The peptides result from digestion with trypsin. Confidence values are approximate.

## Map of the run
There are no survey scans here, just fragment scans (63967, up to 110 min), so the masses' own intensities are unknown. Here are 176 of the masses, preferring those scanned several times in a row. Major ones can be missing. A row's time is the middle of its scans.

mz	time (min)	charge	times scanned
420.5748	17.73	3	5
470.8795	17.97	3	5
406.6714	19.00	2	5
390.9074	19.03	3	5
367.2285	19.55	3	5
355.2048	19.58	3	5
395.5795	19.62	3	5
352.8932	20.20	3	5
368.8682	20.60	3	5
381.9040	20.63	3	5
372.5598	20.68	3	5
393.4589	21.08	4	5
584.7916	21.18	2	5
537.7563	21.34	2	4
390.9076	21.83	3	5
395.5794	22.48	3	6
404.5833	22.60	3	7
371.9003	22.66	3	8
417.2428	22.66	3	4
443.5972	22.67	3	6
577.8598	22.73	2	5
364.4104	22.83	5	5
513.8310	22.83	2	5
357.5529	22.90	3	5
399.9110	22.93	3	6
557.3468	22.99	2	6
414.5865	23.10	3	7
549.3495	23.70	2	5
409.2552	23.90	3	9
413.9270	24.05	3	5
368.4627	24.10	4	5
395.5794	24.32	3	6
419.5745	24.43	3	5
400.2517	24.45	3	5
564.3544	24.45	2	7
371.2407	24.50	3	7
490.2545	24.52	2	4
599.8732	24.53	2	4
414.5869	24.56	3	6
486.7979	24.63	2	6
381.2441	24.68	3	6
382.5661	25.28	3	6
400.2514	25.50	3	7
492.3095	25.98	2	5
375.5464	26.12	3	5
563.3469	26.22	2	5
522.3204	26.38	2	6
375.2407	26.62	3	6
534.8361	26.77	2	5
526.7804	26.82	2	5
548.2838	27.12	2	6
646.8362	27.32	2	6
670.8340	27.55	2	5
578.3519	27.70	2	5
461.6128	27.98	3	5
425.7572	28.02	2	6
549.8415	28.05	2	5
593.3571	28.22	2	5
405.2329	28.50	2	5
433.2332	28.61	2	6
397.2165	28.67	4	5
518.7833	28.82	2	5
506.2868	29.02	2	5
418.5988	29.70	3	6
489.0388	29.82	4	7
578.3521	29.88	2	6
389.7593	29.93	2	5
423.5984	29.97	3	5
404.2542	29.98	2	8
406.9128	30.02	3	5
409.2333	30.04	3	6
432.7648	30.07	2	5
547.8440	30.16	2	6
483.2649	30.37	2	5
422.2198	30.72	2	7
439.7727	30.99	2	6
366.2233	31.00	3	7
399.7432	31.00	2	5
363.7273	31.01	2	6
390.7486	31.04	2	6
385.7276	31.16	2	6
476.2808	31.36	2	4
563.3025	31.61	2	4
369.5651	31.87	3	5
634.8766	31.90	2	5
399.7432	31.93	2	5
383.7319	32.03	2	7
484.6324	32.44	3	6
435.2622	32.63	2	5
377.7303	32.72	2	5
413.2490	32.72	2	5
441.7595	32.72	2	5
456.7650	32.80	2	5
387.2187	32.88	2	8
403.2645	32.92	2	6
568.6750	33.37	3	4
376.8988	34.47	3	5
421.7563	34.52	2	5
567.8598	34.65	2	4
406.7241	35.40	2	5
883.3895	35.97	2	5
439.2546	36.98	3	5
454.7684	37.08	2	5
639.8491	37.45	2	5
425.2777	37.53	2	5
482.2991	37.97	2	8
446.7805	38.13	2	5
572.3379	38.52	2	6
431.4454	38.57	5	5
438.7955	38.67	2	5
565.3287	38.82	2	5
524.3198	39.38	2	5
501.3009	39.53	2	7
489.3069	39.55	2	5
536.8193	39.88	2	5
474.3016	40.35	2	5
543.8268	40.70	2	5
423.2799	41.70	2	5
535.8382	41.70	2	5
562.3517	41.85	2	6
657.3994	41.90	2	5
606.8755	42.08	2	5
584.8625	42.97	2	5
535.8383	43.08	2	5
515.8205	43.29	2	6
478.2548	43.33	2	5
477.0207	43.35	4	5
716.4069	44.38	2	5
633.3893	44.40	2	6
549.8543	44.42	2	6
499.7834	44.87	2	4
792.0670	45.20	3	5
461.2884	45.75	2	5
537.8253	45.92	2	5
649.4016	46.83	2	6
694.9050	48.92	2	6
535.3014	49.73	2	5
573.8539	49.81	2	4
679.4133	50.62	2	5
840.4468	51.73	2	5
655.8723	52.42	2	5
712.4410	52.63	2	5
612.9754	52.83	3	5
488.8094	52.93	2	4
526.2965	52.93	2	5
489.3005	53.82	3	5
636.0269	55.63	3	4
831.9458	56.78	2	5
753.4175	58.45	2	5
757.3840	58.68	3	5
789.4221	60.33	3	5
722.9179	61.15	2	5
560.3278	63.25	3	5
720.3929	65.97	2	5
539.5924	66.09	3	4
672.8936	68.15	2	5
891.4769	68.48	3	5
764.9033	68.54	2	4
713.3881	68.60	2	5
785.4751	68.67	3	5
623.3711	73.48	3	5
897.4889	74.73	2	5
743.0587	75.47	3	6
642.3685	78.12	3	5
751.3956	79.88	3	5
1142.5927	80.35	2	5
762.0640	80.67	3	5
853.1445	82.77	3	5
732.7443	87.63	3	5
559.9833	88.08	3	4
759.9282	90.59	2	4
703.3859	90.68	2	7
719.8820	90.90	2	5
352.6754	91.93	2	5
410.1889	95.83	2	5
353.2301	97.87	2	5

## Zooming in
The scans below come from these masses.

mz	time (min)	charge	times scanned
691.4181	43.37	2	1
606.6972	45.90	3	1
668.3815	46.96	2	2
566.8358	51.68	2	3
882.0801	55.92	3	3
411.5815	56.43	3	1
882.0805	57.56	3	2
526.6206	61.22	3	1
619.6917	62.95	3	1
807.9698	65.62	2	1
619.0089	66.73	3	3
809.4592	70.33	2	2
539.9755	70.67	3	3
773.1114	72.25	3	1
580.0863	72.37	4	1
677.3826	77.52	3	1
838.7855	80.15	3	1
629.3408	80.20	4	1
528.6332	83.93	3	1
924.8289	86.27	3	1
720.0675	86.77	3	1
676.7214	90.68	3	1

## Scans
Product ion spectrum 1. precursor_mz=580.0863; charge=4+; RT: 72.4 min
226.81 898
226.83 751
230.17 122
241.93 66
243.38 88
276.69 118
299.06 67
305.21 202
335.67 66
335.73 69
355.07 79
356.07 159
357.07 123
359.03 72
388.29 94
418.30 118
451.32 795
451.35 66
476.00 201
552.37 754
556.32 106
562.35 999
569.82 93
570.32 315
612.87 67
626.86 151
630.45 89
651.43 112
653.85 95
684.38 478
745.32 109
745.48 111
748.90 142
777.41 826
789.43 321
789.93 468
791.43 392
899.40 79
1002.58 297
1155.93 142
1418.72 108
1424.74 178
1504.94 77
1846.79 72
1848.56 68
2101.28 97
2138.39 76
Assigned peaks:
451.32: y1
552.37: y2
276.69: y2(2+)
651.43: y3
418.30: b1
630.45: b3
745.48: b4
1002.58: b6
570.32: b7(2+)
626.86: b8(2+)
684.38: b9(2+)
748.90: b10(2+)
777.41: b11(2+)
305.21: intact tag
Peptide call: [TMTpro]-ILVDQEHLDEGIVTK[TMTpro]
Assignment confidence: 99%

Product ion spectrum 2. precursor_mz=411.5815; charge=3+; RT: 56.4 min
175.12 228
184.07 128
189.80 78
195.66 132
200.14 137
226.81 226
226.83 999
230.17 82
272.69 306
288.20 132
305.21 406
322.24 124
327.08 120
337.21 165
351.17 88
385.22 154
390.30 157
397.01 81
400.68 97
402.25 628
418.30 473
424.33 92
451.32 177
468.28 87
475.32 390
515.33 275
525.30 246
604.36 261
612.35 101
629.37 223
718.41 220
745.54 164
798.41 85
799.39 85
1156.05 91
Assigned peaks:
175.12: y1
288.20: y2
402.25: y3
515.33: y4
629.37: y5
418.30: b1
475.32: b2
604.36: b3
718.41: b4
385.22: y3-NH3
612.35: y5-NH3
798.41: y7-NH3
390.30: a1
305.21: intact tag
Peptide call: [TMTpro]-IGENINIR
Assignment confidence: 99%

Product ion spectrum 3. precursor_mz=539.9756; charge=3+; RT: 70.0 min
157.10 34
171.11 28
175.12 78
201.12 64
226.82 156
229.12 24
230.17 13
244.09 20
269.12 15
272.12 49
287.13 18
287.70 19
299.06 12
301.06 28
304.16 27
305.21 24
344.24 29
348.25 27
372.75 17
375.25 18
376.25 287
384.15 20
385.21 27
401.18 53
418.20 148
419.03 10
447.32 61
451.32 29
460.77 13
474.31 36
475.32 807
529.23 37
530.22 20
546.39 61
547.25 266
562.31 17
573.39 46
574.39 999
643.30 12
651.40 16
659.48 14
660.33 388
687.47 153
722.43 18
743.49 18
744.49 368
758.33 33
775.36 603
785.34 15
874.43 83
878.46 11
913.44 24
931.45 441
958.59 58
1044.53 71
Assigned peaks:
175.12: y1
304.16: y2
418.20: y3
547.25: y4
660.33: y5
775.36: y6
874.43: y7
931.45: y8
1044.53: y9
376.25: b1
475.32: b2
574.39: b3
687.47: b4
744.49: b5
958.59: b7
287.13: y2-NH3
401.18: y3-NH3
529.23: y4-H2O
530.22: y4-NH3
643.30: y5-NH3
758.33: y6-NH3
913.44: y8-H2O
348.25: a1
447.32: a2
546.39: a3
659.48: a4
157.10: int. GV
171.11: int. LG
201.12: int. DI-CO
229.12: int. DI
244.09: int. EN
272.12: int. GVD
385.21: int. LGVD
305.21: intact tag
Peptide call: [TMTpro]-AVVLGVDIENER
Assignment confidence: 99%

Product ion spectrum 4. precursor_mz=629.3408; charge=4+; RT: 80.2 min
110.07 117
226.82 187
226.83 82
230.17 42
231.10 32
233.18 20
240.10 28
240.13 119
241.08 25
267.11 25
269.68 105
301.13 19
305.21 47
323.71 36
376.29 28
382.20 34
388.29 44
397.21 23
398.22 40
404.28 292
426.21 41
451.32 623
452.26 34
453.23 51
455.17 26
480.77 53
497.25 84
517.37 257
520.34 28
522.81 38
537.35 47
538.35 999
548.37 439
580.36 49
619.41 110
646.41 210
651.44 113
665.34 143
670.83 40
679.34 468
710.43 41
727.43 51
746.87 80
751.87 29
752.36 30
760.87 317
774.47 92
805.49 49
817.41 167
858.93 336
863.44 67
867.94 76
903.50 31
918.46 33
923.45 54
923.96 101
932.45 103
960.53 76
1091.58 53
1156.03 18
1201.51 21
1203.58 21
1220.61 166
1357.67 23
Assigned peaks:
451.32: y1
538.35: y2
269.68: y2(2+)
651.44: y3
404.28: b1
517.37: b2
646.41: b3
774.47: b4
903.50: b5
960.53: b6
1091.58: b7
1220.61: b8
1357.67: b9
679.34: b9(2+)
760.87: b10(2+)
817.41: b11(2+)
867.94: b12(2+)
932.45: b13(2+)
520.34: y2-H2O
1203.58: b8-NH3
670.83: b9-NH3(2+)
751.87: b10-H2O(2+)
752.36: b10-NH3(2+)
858.93: b12-H2O(2+)
923.45: b13-H2O(2+)
376.29: a1
231.10: int. TE
267.11: int. EH
301.13: int. HY
455.17: int. GMEH
110.07: imm H
305.21: intact tag
923.96: b13-H2O(2+) 13C
Peptide call: [TMTpro]-VLEQEGMEHYLTEISK[TMTpro]
Assignment confidence: 99%

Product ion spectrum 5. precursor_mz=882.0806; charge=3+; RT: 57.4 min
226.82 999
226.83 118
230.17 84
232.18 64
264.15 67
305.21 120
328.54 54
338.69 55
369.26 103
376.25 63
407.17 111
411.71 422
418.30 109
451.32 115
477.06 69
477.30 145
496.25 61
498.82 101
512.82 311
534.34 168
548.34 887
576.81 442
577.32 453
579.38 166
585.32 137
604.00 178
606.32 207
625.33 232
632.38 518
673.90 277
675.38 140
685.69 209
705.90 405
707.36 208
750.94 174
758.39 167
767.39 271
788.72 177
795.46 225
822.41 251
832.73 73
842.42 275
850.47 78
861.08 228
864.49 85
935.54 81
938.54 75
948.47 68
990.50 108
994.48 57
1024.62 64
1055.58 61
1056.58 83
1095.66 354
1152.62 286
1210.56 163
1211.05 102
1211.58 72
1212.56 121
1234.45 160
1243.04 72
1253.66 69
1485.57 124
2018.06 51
Assigned peaks:
1234.45: y13
369.26: b1(2+)
477.30: b3(2+)
1024.62: b4
512.82: b4(2+)
1095.66: b5
548.34: b5(2+)
632.38: b7(2+)
705.90: b8(2+)
1485.57: y16-CH4SO
407.17: int. PGHD
305.21: intact tag
Peptide call: [TMTpro]-K[TMTpro]ESAAPAM[Oxidation]PGHDGMGGMGGMM
Assignment confidence: 90%

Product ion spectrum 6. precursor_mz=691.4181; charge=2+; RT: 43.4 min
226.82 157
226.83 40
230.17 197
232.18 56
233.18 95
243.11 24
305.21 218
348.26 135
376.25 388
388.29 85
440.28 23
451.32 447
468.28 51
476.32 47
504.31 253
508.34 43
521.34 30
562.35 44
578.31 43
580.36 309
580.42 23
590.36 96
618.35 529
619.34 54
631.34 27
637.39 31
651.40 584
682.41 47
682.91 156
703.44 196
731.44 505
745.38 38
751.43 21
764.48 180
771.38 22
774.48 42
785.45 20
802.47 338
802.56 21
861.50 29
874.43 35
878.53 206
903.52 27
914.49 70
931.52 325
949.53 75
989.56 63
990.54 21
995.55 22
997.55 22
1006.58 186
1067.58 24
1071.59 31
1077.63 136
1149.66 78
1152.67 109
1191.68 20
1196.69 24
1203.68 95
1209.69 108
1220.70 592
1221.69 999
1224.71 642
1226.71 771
Assigned peaks:
451.32: y1
580.36: y2
651.40: y3
764.48: y4
878.53: y5
1006.58: y6
376.25: b1
504.31: b2
618.35: b3
731.44: b4
802.47: b5
931.52: b6
562.35: y2-H2O
861.50: y5-NH3
989.56: y6-NH3
785.45: b5-NH3
914.49: b6-NH3
348.26: a1
476.32: a2
590.36: a3
703.44: a4
774.48: a5
903.52: a6
682.41: prec-H2O(2+)
682.91: prec-NH3(2+)
243.11: int. QN
305.21: intact tag
Peptide call: [TMTpro]-AQNIAEK[TMTpro]
Assignment confidence: 50%
Alternative assignments: [TMTpro]-AQNLAEK[TMTpro] 50%

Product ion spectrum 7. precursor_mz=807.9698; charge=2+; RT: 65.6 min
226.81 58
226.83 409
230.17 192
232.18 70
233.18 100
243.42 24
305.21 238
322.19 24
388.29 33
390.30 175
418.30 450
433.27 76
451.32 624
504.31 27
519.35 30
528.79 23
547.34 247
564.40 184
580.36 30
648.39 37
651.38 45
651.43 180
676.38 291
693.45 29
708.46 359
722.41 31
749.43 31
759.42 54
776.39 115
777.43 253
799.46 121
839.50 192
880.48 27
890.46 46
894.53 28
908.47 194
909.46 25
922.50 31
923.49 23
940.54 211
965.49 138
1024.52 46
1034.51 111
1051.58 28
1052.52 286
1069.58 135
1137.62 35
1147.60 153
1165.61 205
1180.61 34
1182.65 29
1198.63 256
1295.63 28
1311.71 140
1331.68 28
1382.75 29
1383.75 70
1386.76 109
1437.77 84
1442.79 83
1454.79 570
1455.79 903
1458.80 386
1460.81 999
Assigned peaks:
451.32: y1
580.36: y2
693.45: y3
433.27: b1
504.31: b2
651.38: b3
722.41: b4
922.50: b6
1147.60: b8-NH3
799.46: prec-NH3(2+)
305.21: intact tag
Peptide call: [TMTpro]-QAFAAELEK[TMTpro]
Assignment confidence: 90%

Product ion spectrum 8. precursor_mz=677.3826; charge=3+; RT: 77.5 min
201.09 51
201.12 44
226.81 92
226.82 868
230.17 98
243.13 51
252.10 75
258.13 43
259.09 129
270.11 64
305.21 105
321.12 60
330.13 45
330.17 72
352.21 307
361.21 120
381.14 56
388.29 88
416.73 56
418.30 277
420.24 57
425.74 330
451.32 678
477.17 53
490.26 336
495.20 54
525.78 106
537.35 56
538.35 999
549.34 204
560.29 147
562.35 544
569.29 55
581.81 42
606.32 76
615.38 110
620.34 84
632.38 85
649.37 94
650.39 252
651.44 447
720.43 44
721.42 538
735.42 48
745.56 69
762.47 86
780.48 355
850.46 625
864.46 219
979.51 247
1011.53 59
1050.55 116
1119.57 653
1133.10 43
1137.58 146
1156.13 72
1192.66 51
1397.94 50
Assigned peaks:
451.32: y1
538.35: y2
651.44: y3
780.48: y4
418.30: b1
549.34: b2
650.39: b3
721.42: b4
850.46: b5
979.51: b6
1050.55: b7
1137.58: b8
762.47: y4-H2O
632.38: b3-H2O
1119.57: b8-H2O
201.09: int. AE
201.12: int. SI
243.13: int. IE
259.09: int. EE
330.13: int. AEE
330.17: int. SIE
305.21: intact tag
Peptide call: [TMTpro]-IMTAEEASIELSK[TMTpro]
Assignment confidence: 99%

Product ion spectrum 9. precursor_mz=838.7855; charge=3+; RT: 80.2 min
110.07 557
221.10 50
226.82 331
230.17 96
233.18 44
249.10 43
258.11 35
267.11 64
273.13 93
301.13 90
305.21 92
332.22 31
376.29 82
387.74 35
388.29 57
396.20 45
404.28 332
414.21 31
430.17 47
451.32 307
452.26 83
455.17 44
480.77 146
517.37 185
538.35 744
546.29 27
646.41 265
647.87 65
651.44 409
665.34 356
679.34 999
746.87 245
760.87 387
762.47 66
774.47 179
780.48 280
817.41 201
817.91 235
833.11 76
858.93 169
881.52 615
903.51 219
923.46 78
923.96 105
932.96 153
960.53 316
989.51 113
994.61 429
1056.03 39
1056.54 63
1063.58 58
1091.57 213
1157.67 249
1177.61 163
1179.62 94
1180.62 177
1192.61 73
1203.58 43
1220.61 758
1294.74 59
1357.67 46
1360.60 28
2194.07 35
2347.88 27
Same neutral mass as scan 4, at another charge and at about the same time. Shared peaks include scan 4's b8, b9, b9(2+), b10(2+), b11(2+), y1, y2 and y3.
Assigned peaks:
451.32: y1
538.35: y2
651.44: y3
780.48: y4
881.52: y5
994.61: y6
1157.67: y7
1294.74: y8
647.87: y8(2+)
1056.03: y15(2+)
404.28: b1
517.37: b2
646.41: b3
774.47: b4
903.51: b5
960.53: b6
1091.57: b7
1220.61: b8
1357.67: b9
679.34: b9(2+)
760.87: b10(2+)
817.41: b11(2+)
762.47: y4-H2O
1203.58: b8-NH3
858.93: b12-H2O(2+)
923.46: b13-H2O(2+)
376.29: a1
1063.58: a7
1192.61: a8
833.11: prec-NH3(3+)
249.10: int. EH-H2O
258.11: int. EQ
267.11: int. EH
273.13: int. HY-CO
301.13: int. HY
414.21: int. HYL
430.17: int. EHY
455.17: int. GMEH
110.07: imm H
305.21: intact tag
817.91: b11(2+) 13C
923.96: b13-H2O(2+) 13C
1056.54: y15(2+) 13C
Peptide call: [TMTpro]-VLEQEGMEHYLTEISK[TMTpro]
Assignment confidence: 99%

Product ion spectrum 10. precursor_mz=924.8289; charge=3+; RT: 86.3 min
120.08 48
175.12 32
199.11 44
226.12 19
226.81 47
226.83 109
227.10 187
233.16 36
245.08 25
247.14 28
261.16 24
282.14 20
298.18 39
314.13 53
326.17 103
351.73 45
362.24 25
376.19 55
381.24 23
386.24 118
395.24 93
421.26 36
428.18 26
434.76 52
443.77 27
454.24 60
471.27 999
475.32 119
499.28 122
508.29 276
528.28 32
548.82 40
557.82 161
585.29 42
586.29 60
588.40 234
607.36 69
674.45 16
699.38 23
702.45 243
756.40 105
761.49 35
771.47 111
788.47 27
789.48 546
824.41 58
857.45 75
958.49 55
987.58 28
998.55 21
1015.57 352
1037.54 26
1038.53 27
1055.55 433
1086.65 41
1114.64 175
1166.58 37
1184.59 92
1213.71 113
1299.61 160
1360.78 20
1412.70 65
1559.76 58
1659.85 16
Assigned peaks:
175.12: y1
471.27: y4
586.29: y5
699.38: y6
756.40: y7
857.45: y8
958.49: y9
1055.55: y10
528.28: y10(2+)
1184.59: y11
1299.61: y12
1412.70: y13
1559.76: y14
362.24: b1
475.32: b2
588.40: b3
702.45: b4
789.48: b5
1015.57: b7
1114.64: b8
1213.71: b9
1360.78: b10
454.24: y4-NH3
1037.54: y10-H2O
1038.53: y10-NH3
1166.58: y11-H2O
771.47: b5-H2O
998.55: b7-NH3
674.45: a4
761.49: a5
987.58: a7
1086.65: a8
199.11: int. PT
226.12: int. PQ
227.10: int. PE
233.16: int. FL-CO
245.08: int. DE
247.14: int. VF
261.16: int. FL
314.13: int. SPE
326.17: int. PEV
376.19: int. FLD
428.18: int. NSPE
585.29: int. PTTGLD
120.08: imm F
Peptide call: [TMTpro]-GLINSPEVVFLDEPTTGLDPQAR
Assignment confidence: 99%

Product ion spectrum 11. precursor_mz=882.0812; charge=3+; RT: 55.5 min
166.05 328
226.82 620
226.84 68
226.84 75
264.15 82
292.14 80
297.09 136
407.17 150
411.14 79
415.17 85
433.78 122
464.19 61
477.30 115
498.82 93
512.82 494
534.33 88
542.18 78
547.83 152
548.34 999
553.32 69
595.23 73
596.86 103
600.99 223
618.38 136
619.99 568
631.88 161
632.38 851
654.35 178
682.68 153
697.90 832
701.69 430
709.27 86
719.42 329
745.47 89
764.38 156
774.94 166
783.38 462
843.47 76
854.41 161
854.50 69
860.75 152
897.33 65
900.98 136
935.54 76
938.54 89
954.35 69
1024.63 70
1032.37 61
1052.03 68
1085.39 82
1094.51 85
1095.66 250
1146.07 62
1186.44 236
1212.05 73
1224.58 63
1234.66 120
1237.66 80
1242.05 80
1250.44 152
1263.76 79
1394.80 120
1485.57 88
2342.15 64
The same precursor as scan 5, but 2 min earlier. A modification may sit on another residue here, which would move the fragments between the two sites. Recurring here: scan 5's b3(2+), b4, b4(2+), b5, b5(2+) and b7(2+).
Assigned peaks:
166.05: y1
297.09: y2
411.14: y4
542.18: y5
1250.44: y13
433.78: b2(2+)
477.30: b3(2+)
1024.63: b4
512.82: b4(2+)
1095.66: b5
548.34: b5(2+)
596.86: b6(2+)
1263.76: b7
632.38: b7(2+)
1394.80: b8
697.90: b8(2+)
774.94: b10(2+)
843.47: b11(2+)
900.98: b12(2+)
1052.03: b16(2+)
1146.07: b18(2+)
1032.37: y11-CH4SO
1186.44: y13-CH4SO
1485.57: y16-CH4SO
860.75: prec-CH4SO(3+)
292.14: int. PGH
407.17: int. PGHD
464.19: int. PGHDG
595.23: int. PGHDGM
Peptide call: [TMTpro]-K[TMTpro]ESAAPAMPGHDGMGGMGGMM[Oxidation]
Assignment confidence: 95%

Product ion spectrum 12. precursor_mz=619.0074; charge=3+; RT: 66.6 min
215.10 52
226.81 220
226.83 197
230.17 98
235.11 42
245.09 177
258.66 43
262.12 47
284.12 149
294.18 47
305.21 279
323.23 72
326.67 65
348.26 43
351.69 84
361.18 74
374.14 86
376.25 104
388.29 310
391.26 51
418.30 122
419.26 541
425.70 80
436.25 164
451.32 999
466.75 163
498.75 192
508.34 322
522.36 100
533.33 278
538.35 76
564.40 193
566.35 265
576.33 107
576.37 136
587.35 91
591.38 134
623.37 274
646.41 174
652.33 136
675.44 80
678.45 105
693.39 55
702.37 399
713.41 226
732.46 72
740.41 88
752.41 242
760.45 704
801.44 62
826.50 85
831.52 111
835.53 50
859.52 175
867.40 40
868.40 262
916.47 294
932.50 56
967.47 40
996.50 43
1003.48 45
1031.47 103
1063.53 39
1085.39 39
Assigned peaks:
451.32: y1
508.34: y2
623.37: y3
752.41: y4
996.50: y6
498.75: y6(2+)
418.30: b1
533.33: b2
646.41: b3
760.45: b4
859.52: b5
932.50: y6-CH4SO
466.75: y6-CH4SO(2+)
732.46: a4
831.52: a5
374.14: int. PM[Oxidation]E
305.21: intact tag
Peptide call: [TMTpro]-LDLNVPM[Oxidation]EDGK[TMTpro]
Assignment confidence: 55%
Alternative assignments: [TMTpro]-LDLNVPM[Oxidation]EN[Deamidated]GK[TMTpro] 30%

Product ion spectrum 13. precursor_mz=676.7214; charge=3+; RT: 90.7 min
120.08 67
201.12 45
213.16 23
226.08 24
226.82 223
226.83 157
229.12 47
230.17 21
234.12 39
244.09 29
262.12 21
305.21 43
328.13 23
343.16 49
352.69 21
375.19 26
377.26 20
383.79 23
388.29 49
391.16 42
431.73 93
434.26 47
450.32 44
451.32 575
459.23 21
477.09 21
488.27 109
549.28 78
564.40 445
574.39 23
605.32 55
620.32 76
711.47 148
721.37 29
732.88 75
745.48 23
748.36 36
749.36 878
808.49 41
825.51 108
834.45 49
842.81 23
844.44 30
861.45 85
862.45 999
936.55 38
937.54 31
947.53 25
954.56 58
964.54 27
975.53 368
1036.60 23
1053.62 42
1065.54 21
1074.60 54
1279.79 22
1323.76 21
Assigned peaks:
451.32: y1
564.40: y2
711.47: y3
825.51: y4
954.56: y5
1053.62: y6
1279.79: y8
434.26: b1
549.28: b2
620.32: b3
749.36: b4
862.45: b5
975.53: b6
1074.60: b7
808.49: y4-NH3
936.55: y5-H2O
937.54: y5-NH3
1036.60: y6-NH3
844.44: b5-H2O
721.37: a4
834.45: a5
947.53: a6
201.12: int. VE-CO
213.16: int. IV
226.08: int. EN-H2O
229.12: int. VE
234.12: int. NF-CO
244.09: int. EN
262.12: int. NF
343.16: int. VEN
391.16: int. ENF
120.08: imm F
305.21: intact tag
Peptide call: [TMTpro]-EDAELIVENFLK[TMTpro]
Assignment confidence: 99%

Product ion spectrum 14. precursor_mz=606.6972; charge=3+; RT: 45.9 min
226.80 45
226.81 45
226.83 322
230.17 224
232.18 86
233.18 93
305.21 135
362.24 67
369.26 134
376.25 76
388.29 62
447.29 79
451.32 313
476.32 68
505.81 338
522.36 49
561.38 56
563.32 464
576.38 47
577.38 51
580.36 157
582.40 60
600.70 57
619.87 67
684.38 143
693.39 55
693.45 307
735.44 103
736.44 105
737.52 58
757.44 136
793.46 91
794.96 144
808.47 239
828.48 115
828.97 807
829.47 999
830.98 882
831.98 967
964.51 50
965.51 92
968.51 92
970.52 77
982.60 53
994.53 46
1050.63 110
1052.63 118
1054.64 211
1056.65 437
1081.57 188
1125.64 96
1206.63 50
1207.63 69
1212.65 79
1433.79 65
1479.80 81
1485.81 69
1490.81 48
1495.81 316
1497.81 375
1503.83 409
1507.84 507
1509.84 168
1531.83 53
Assigned peaks:
451.32: y1
580.36: y2
693.45: y3
808.47: y4
994.53: y6
1081.57: y7
737.52: b1
369.26: b1(2+)
505.81: b4(2+)
1125.64: b5
563.32: b5(2+)
619.87: b6(2+)
684.38: b7(2+)
600.70: prec-H2O(3+)
305.21: intact tag
Peptide call: [TMTpro]-K[TMTpro]SADDLEK[TMTpro]
Assignment confidence: 99%

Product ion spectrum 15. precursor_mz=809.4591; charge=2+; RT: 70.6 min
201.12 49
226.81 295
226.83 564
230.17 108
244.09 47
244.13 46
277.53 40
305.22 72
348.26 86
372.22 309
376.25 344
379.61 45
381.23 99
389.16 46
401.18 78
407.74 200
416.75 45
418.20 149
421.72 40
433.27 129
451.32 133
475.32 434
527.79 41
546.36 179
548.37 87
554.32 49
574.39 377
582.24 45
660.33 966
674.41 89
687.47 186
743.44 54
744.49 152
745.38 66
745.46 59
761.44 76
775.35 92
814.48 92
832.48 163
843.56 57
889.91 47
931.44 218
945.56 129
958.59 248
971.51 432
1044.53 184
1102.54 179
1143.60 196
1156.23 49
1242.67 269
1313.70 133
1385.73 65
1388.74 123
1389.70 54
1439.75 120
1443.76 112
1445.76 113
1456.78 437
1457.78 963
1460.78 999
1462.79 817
Same neutral mass as scan 3, in a different charge state. Recurring here: scan 3's b4, b5, b7, y3, y5, y6, y8 and y9.
Assigned peaks:
418.20: y3
660.33: y5
775.35: y6
931.44: y8
1044.53: y9
1143.60: y10
1242.67: y11
376.25: b1
475.32: b2
574.39: b3
687.47: b4
744.49: b5
843.56: b6
958.59: b7
401.18: y3-NH3
348.26: a1
305.22: intact tag
Peptide call: [TMTpro]-AVVLGVDIENER
Assignment confidence: 99%

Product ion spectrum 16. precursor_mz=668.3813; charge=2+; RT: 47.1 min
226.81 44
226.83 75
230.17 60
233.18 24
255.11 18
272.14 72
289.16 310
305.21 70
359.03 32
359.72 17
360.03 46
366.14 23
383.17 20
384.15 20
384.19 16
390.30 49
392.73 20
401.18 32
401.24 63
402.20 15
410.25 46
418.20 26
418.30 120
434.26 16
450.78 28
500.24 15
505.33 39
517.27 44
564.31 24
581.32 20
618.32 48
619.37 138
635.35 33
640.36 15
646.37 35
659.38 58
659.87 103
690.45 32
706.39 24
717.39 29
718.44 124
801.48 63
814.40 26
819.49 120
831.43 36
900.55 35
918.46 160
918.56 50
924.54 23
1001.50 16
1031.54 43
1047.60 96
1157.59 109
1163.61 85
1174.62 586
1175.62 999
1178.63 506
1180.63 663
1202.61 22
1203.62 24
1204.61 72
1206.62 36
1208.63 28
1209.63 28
Assigned peaks:
289.16: y2
418.20: y3
517.27: y4
618.32: y5
717.39: y6
831.43: y7
918.46: y8
418.30: b1
505.33: b2
619.37: b3
718.44: b4
819.49: b5
918.56: b6
1047.60: b7
272.14: y2-NH3
401.18: y3-NH3
500.24: y4-NH3
814.40: y7-NH3
801.48: b5-H2O
900.55: b6-H2O
390.30: a1
690.45: a4
659.38: prec-H2O(2+)
659.87: prec-NH3(2+)
402.20: int. SNVT
305.21: intact tag
Peptide call: [TMTpro]-LSNVTVENR
Assignment confidence: 99%

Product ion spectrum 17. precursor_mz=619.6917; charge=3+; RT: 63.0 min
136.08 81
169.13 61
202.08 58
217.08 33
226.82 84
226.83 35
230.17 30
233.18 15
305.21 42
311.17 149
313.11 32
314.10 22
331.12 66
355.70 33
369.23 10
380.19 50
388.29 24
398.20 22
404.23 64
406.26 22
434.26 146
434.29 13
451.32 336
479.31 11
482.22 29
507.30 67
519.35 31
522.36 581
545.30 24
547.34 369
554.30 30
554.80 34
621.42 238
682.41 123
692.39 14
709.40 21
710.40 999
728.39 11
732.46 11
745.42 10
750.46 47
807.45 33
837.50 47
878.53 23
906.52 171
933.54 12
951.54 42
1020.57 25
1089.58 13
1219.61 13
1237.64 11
Assigned peaks:
451.32: y1
522.36: y2
621.42: y3
750.46: y4
837.50: y5
951.54: y6
434.26: b1
547.34: b2
710.40: b3
807.45: b4
906.52: b5
1020.57: b6
434.29: y1-NH3
732.46: y4-H2O
692.39: b3-H2O
1089.58: b7-H2O
1219.61: b8-NH3
406.26: a1
519.35: a2
682.41: a3
878.53: a5
202.08: int. NS
217.08: int. SE
311.17: int. PVN
313.11: int. NSE-H2O
331.12: int. NSE
398.20: int. PVNS
136.08: imm Y
305.21: intact tag
Peptide call: [TMTpro]-ELYPVNSEVAK[TMTpro]
Assignment confidence: 99%

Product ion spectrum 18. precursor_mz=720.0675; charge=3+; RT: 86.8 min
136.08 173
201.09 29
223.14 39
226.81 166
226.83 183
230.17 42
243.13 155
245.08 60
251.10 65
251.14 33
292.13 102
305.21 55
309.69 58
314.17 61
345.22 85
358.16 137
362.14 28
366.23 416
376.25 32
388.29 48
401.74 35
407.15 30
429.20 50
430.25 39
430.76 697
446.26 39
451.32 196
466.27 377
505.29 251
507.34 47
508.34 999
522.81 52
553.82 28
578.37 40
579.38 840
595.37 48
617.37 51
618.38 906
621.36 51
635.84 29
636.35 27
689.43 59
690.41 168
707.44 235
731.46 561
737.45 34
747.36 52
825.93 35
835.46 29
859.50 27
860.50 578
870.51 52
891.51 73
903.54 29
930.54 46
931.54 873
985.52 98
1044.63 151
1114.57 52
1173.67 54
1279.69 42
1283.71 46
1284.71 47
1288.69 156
Assigned peaks:
451.32: y1
508.34: y2
579.38: y3
707.44: y4
870.51: y5
985.52: y6
1114.57: y7
376.25: b1
505.29: b2
618.38: b3
731.46: b4
860.50: b5
931.54: b6
1044.63: b7
1173.67: b8
1288.69: b9
689.43: y4-H2O
690.41: y4-NH3
903.54: a6
201.09: int. EA
243.13: int. EI
245.08: int. ED
292.13: int. YQ
314.17: int. IEA
358.16: int. IED
407.15: int. DYQ
429.20: int. AIED
136.08: imm Y
305.21: intact tag
Peptide call: [TMTpro]-AEIIEAIEDYQAGK[TMTpro]
Assignment confidence: 99%

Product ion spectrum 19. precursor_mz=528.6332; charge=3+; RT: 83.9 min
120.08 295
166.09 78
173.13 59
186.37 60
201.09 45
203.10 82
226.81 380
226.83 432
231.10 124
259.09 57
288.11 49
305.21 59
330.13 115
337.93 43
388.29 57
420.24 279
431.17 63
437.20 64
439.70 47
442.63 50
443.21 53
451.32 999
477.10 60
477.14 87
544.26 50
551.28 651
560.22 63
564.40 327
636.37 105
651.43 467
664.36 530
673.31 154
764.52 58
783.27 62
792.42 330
Assigned peaks:
451.32: y1
564.40: y2
651.43: y3
764.52: y4
231.10: b2
431.17: b4
560.22: b5
203.10: a2
201.09: int. EA
259.09: int. EE
330.13: int. EAE
443.21: int. AEEL
120.08: imm F
305.21: intact tag
Peptide call: TEAEELFLSLK[TMTpro]
Assignment confidence: 99%

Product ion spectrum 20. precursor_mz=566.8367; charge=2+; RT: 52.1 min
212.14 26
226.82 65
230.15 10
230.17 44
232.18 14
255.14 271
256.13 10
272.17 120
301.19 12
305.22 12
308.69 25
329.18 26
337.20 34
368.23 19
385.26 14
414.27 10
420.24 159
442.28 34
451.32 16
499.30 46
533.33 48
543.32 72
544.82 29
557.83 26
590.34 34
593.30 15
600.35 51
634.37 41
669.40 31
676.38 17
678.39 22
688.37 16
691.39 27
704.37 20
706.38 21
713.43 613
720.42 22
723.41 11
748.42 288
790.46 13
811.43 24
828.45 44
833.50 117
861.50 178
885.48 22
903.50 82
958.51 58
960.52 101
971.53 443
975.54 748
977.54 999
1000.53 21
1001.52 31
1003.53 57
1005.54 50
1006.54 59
Assigned peaks:
272.17: y2
385.26: y3
442.28: y4
499.30: y5
600.35: y6
713.43: y7
420.24: b1
533.33: b2
634.37: b3
691.39: b4
748.42: b5
861.50: b6
255.14: y2-NH3
368.23: y3-NH3
720.42: a5
833.50: a6
557.83: prec-H2O(2+)
329.18: int. ITGG
305.22: intact tag
Peptide call: [TMTpro]-DITGGLPR
Assignment confidence: 99%

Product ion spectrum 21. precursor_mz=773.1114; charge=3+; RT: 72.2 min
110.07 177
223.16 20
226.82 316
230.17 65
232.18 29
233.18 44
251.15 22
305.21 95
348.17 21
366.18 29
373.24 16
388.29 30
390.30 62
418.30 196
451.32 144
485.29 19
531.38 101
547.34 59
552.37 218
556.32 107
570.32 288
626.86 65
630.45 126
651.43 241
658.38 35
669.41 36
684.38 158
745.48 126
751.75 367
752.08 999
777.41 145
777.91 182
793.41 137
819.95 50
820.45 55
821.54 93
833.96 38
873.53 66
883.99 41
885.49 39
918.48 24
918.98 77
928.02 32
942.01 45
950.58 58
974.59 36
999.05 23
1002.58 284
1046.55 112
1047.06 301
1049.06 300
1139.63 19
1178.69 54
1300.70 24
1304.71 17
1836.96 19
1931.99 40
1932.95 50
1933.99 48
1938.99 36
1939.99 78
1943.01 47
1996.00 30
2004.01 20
The same neutral mass as scan 1, at another charge and at about the same time. Recurring here: that scan's b6, b7(2+), b8(2+), b9(2+), b11(2+), y1, y2 and y3.
Assigned peaks:
451.32: y1
552.37: y2
651.43: y3
821.54: y5
950.58: y6
1178.69: y8
658.38: y9(2+)
418.30: b1
531.38: b2
630.45: b3
745.48: b4
873.53: b5
1002.58: b6
1139.63: b7
570.32: b7(2+)
626.86: b8(2+)
684.38: b9(2+)
777.41: b11(2+)
833.96: b12(2+)
942.01: y14-NH3(2+)
390.30: a1
974.59: a6
223.16: int. HL-CO
251.15: int. HL
366.18: int. HLD
110.07: imm H
305.21: intact tag
777.91: b11(2+) 13C
Peptide call: [TMTpro]-ILVDQEHLDEGIVTK[TMTpro]
Assignment confidence: 99%

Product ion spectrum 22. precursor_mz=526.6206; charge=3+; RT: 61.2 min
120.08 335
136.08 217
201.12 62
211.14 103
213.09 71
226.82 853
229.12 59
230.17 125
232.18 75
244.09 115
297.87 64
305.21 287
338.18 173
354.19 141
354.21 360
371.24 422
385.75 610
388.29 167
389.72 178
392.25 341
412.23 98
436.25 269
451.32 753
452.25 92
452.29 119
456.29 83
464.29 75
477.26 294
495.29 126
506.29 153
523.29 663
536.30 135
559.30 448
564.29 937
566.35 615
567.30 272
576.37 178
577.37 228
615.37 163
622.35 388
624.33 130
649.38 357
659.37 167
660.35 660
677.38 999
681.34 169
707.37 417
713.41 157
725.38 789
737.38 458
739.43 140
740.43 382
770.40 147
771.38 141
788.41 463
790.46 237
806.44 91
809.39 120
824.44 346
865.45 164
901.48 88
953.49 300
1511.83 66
Assigned peaks:
451.32: y1
566.35: y2
713.41: y3
392.25: b1
523.29: b2
622.35: b3
737.38: b4
865.45: b5
824.44: y4-NH3
412.23: y4-H2O(2+)
495.29: a2
120.08: imm F
305.21: intact tag
Peptide call: [TMTpro]-SMVDQFDK[TMTpro]
Assignment confidence: 99%

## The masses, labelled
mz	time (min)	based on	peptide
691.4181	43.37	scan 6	[TMTpro]-AQNIAEK[TMTpro] (I or L uncertain)
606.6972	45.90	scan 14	[TMTpro]-K[TMTpro]SADDLEK[TMTpro]
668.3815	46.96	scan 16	[TMTpro]-LSNVTVENR
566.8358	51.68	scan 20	[TMTpro]-DITGGLPR
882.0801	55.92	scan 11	[TMTpro]-K[TMTpro]ESAAPAMPGHDGMGGMGGMM[Oxidation]
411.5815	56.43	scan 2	[TMTpro]-IGENINIR
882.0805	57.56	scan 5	[TMTpro]-K[TMTpro]ESAAPAM[Oxidation]PGHDGMGGMGGMM
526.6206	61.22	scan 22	[TMTpro]-SMVDQFDK[TMTpro]
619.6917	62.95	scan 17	[TMTpro]-ELYPVNSEVAK[TMTpro]
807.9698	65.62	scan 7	[TMTpro]-QAFAAELEK[TMTpro]
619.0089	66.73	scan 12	[TMTpro]-LDLNVPM[Oxidation]EDGK[TMTpro] (uncertain)
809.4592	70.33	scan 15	[TMTpro]-AVVLGVDIENER
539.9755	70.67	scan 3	[TMTpro]-AVVLGVDIENER
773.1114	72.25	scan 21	[TMTpro]-ILVDQEHLDEGIVTK[TMTpro]
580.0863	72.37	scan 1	[TMTpro]-ILVDQEHLDEGIVTK[TMTpro]
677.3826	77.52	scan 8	[TMTpro]-IMTAEEASIELSK[TMTpro]
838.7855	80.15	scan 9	[TMTpro]-VLEQEGMEHYLTEISK[TMTpro]
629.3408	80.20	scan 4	[TMTpro]-VLEQEGMEHYLTEISK[TMTpro]
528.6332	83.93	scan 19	TEAEELFLSLK[TMTpro]
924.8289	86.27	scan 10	[TMTpro]-GLINSPEVVFLDEPTTGLDPQAR
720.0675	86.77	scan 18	[TMTpro]-AEIIEAIEDYQAGK[TMTpro]
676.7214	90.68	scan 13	[TMTpro]-EDAELIVENFLK[TMTpro]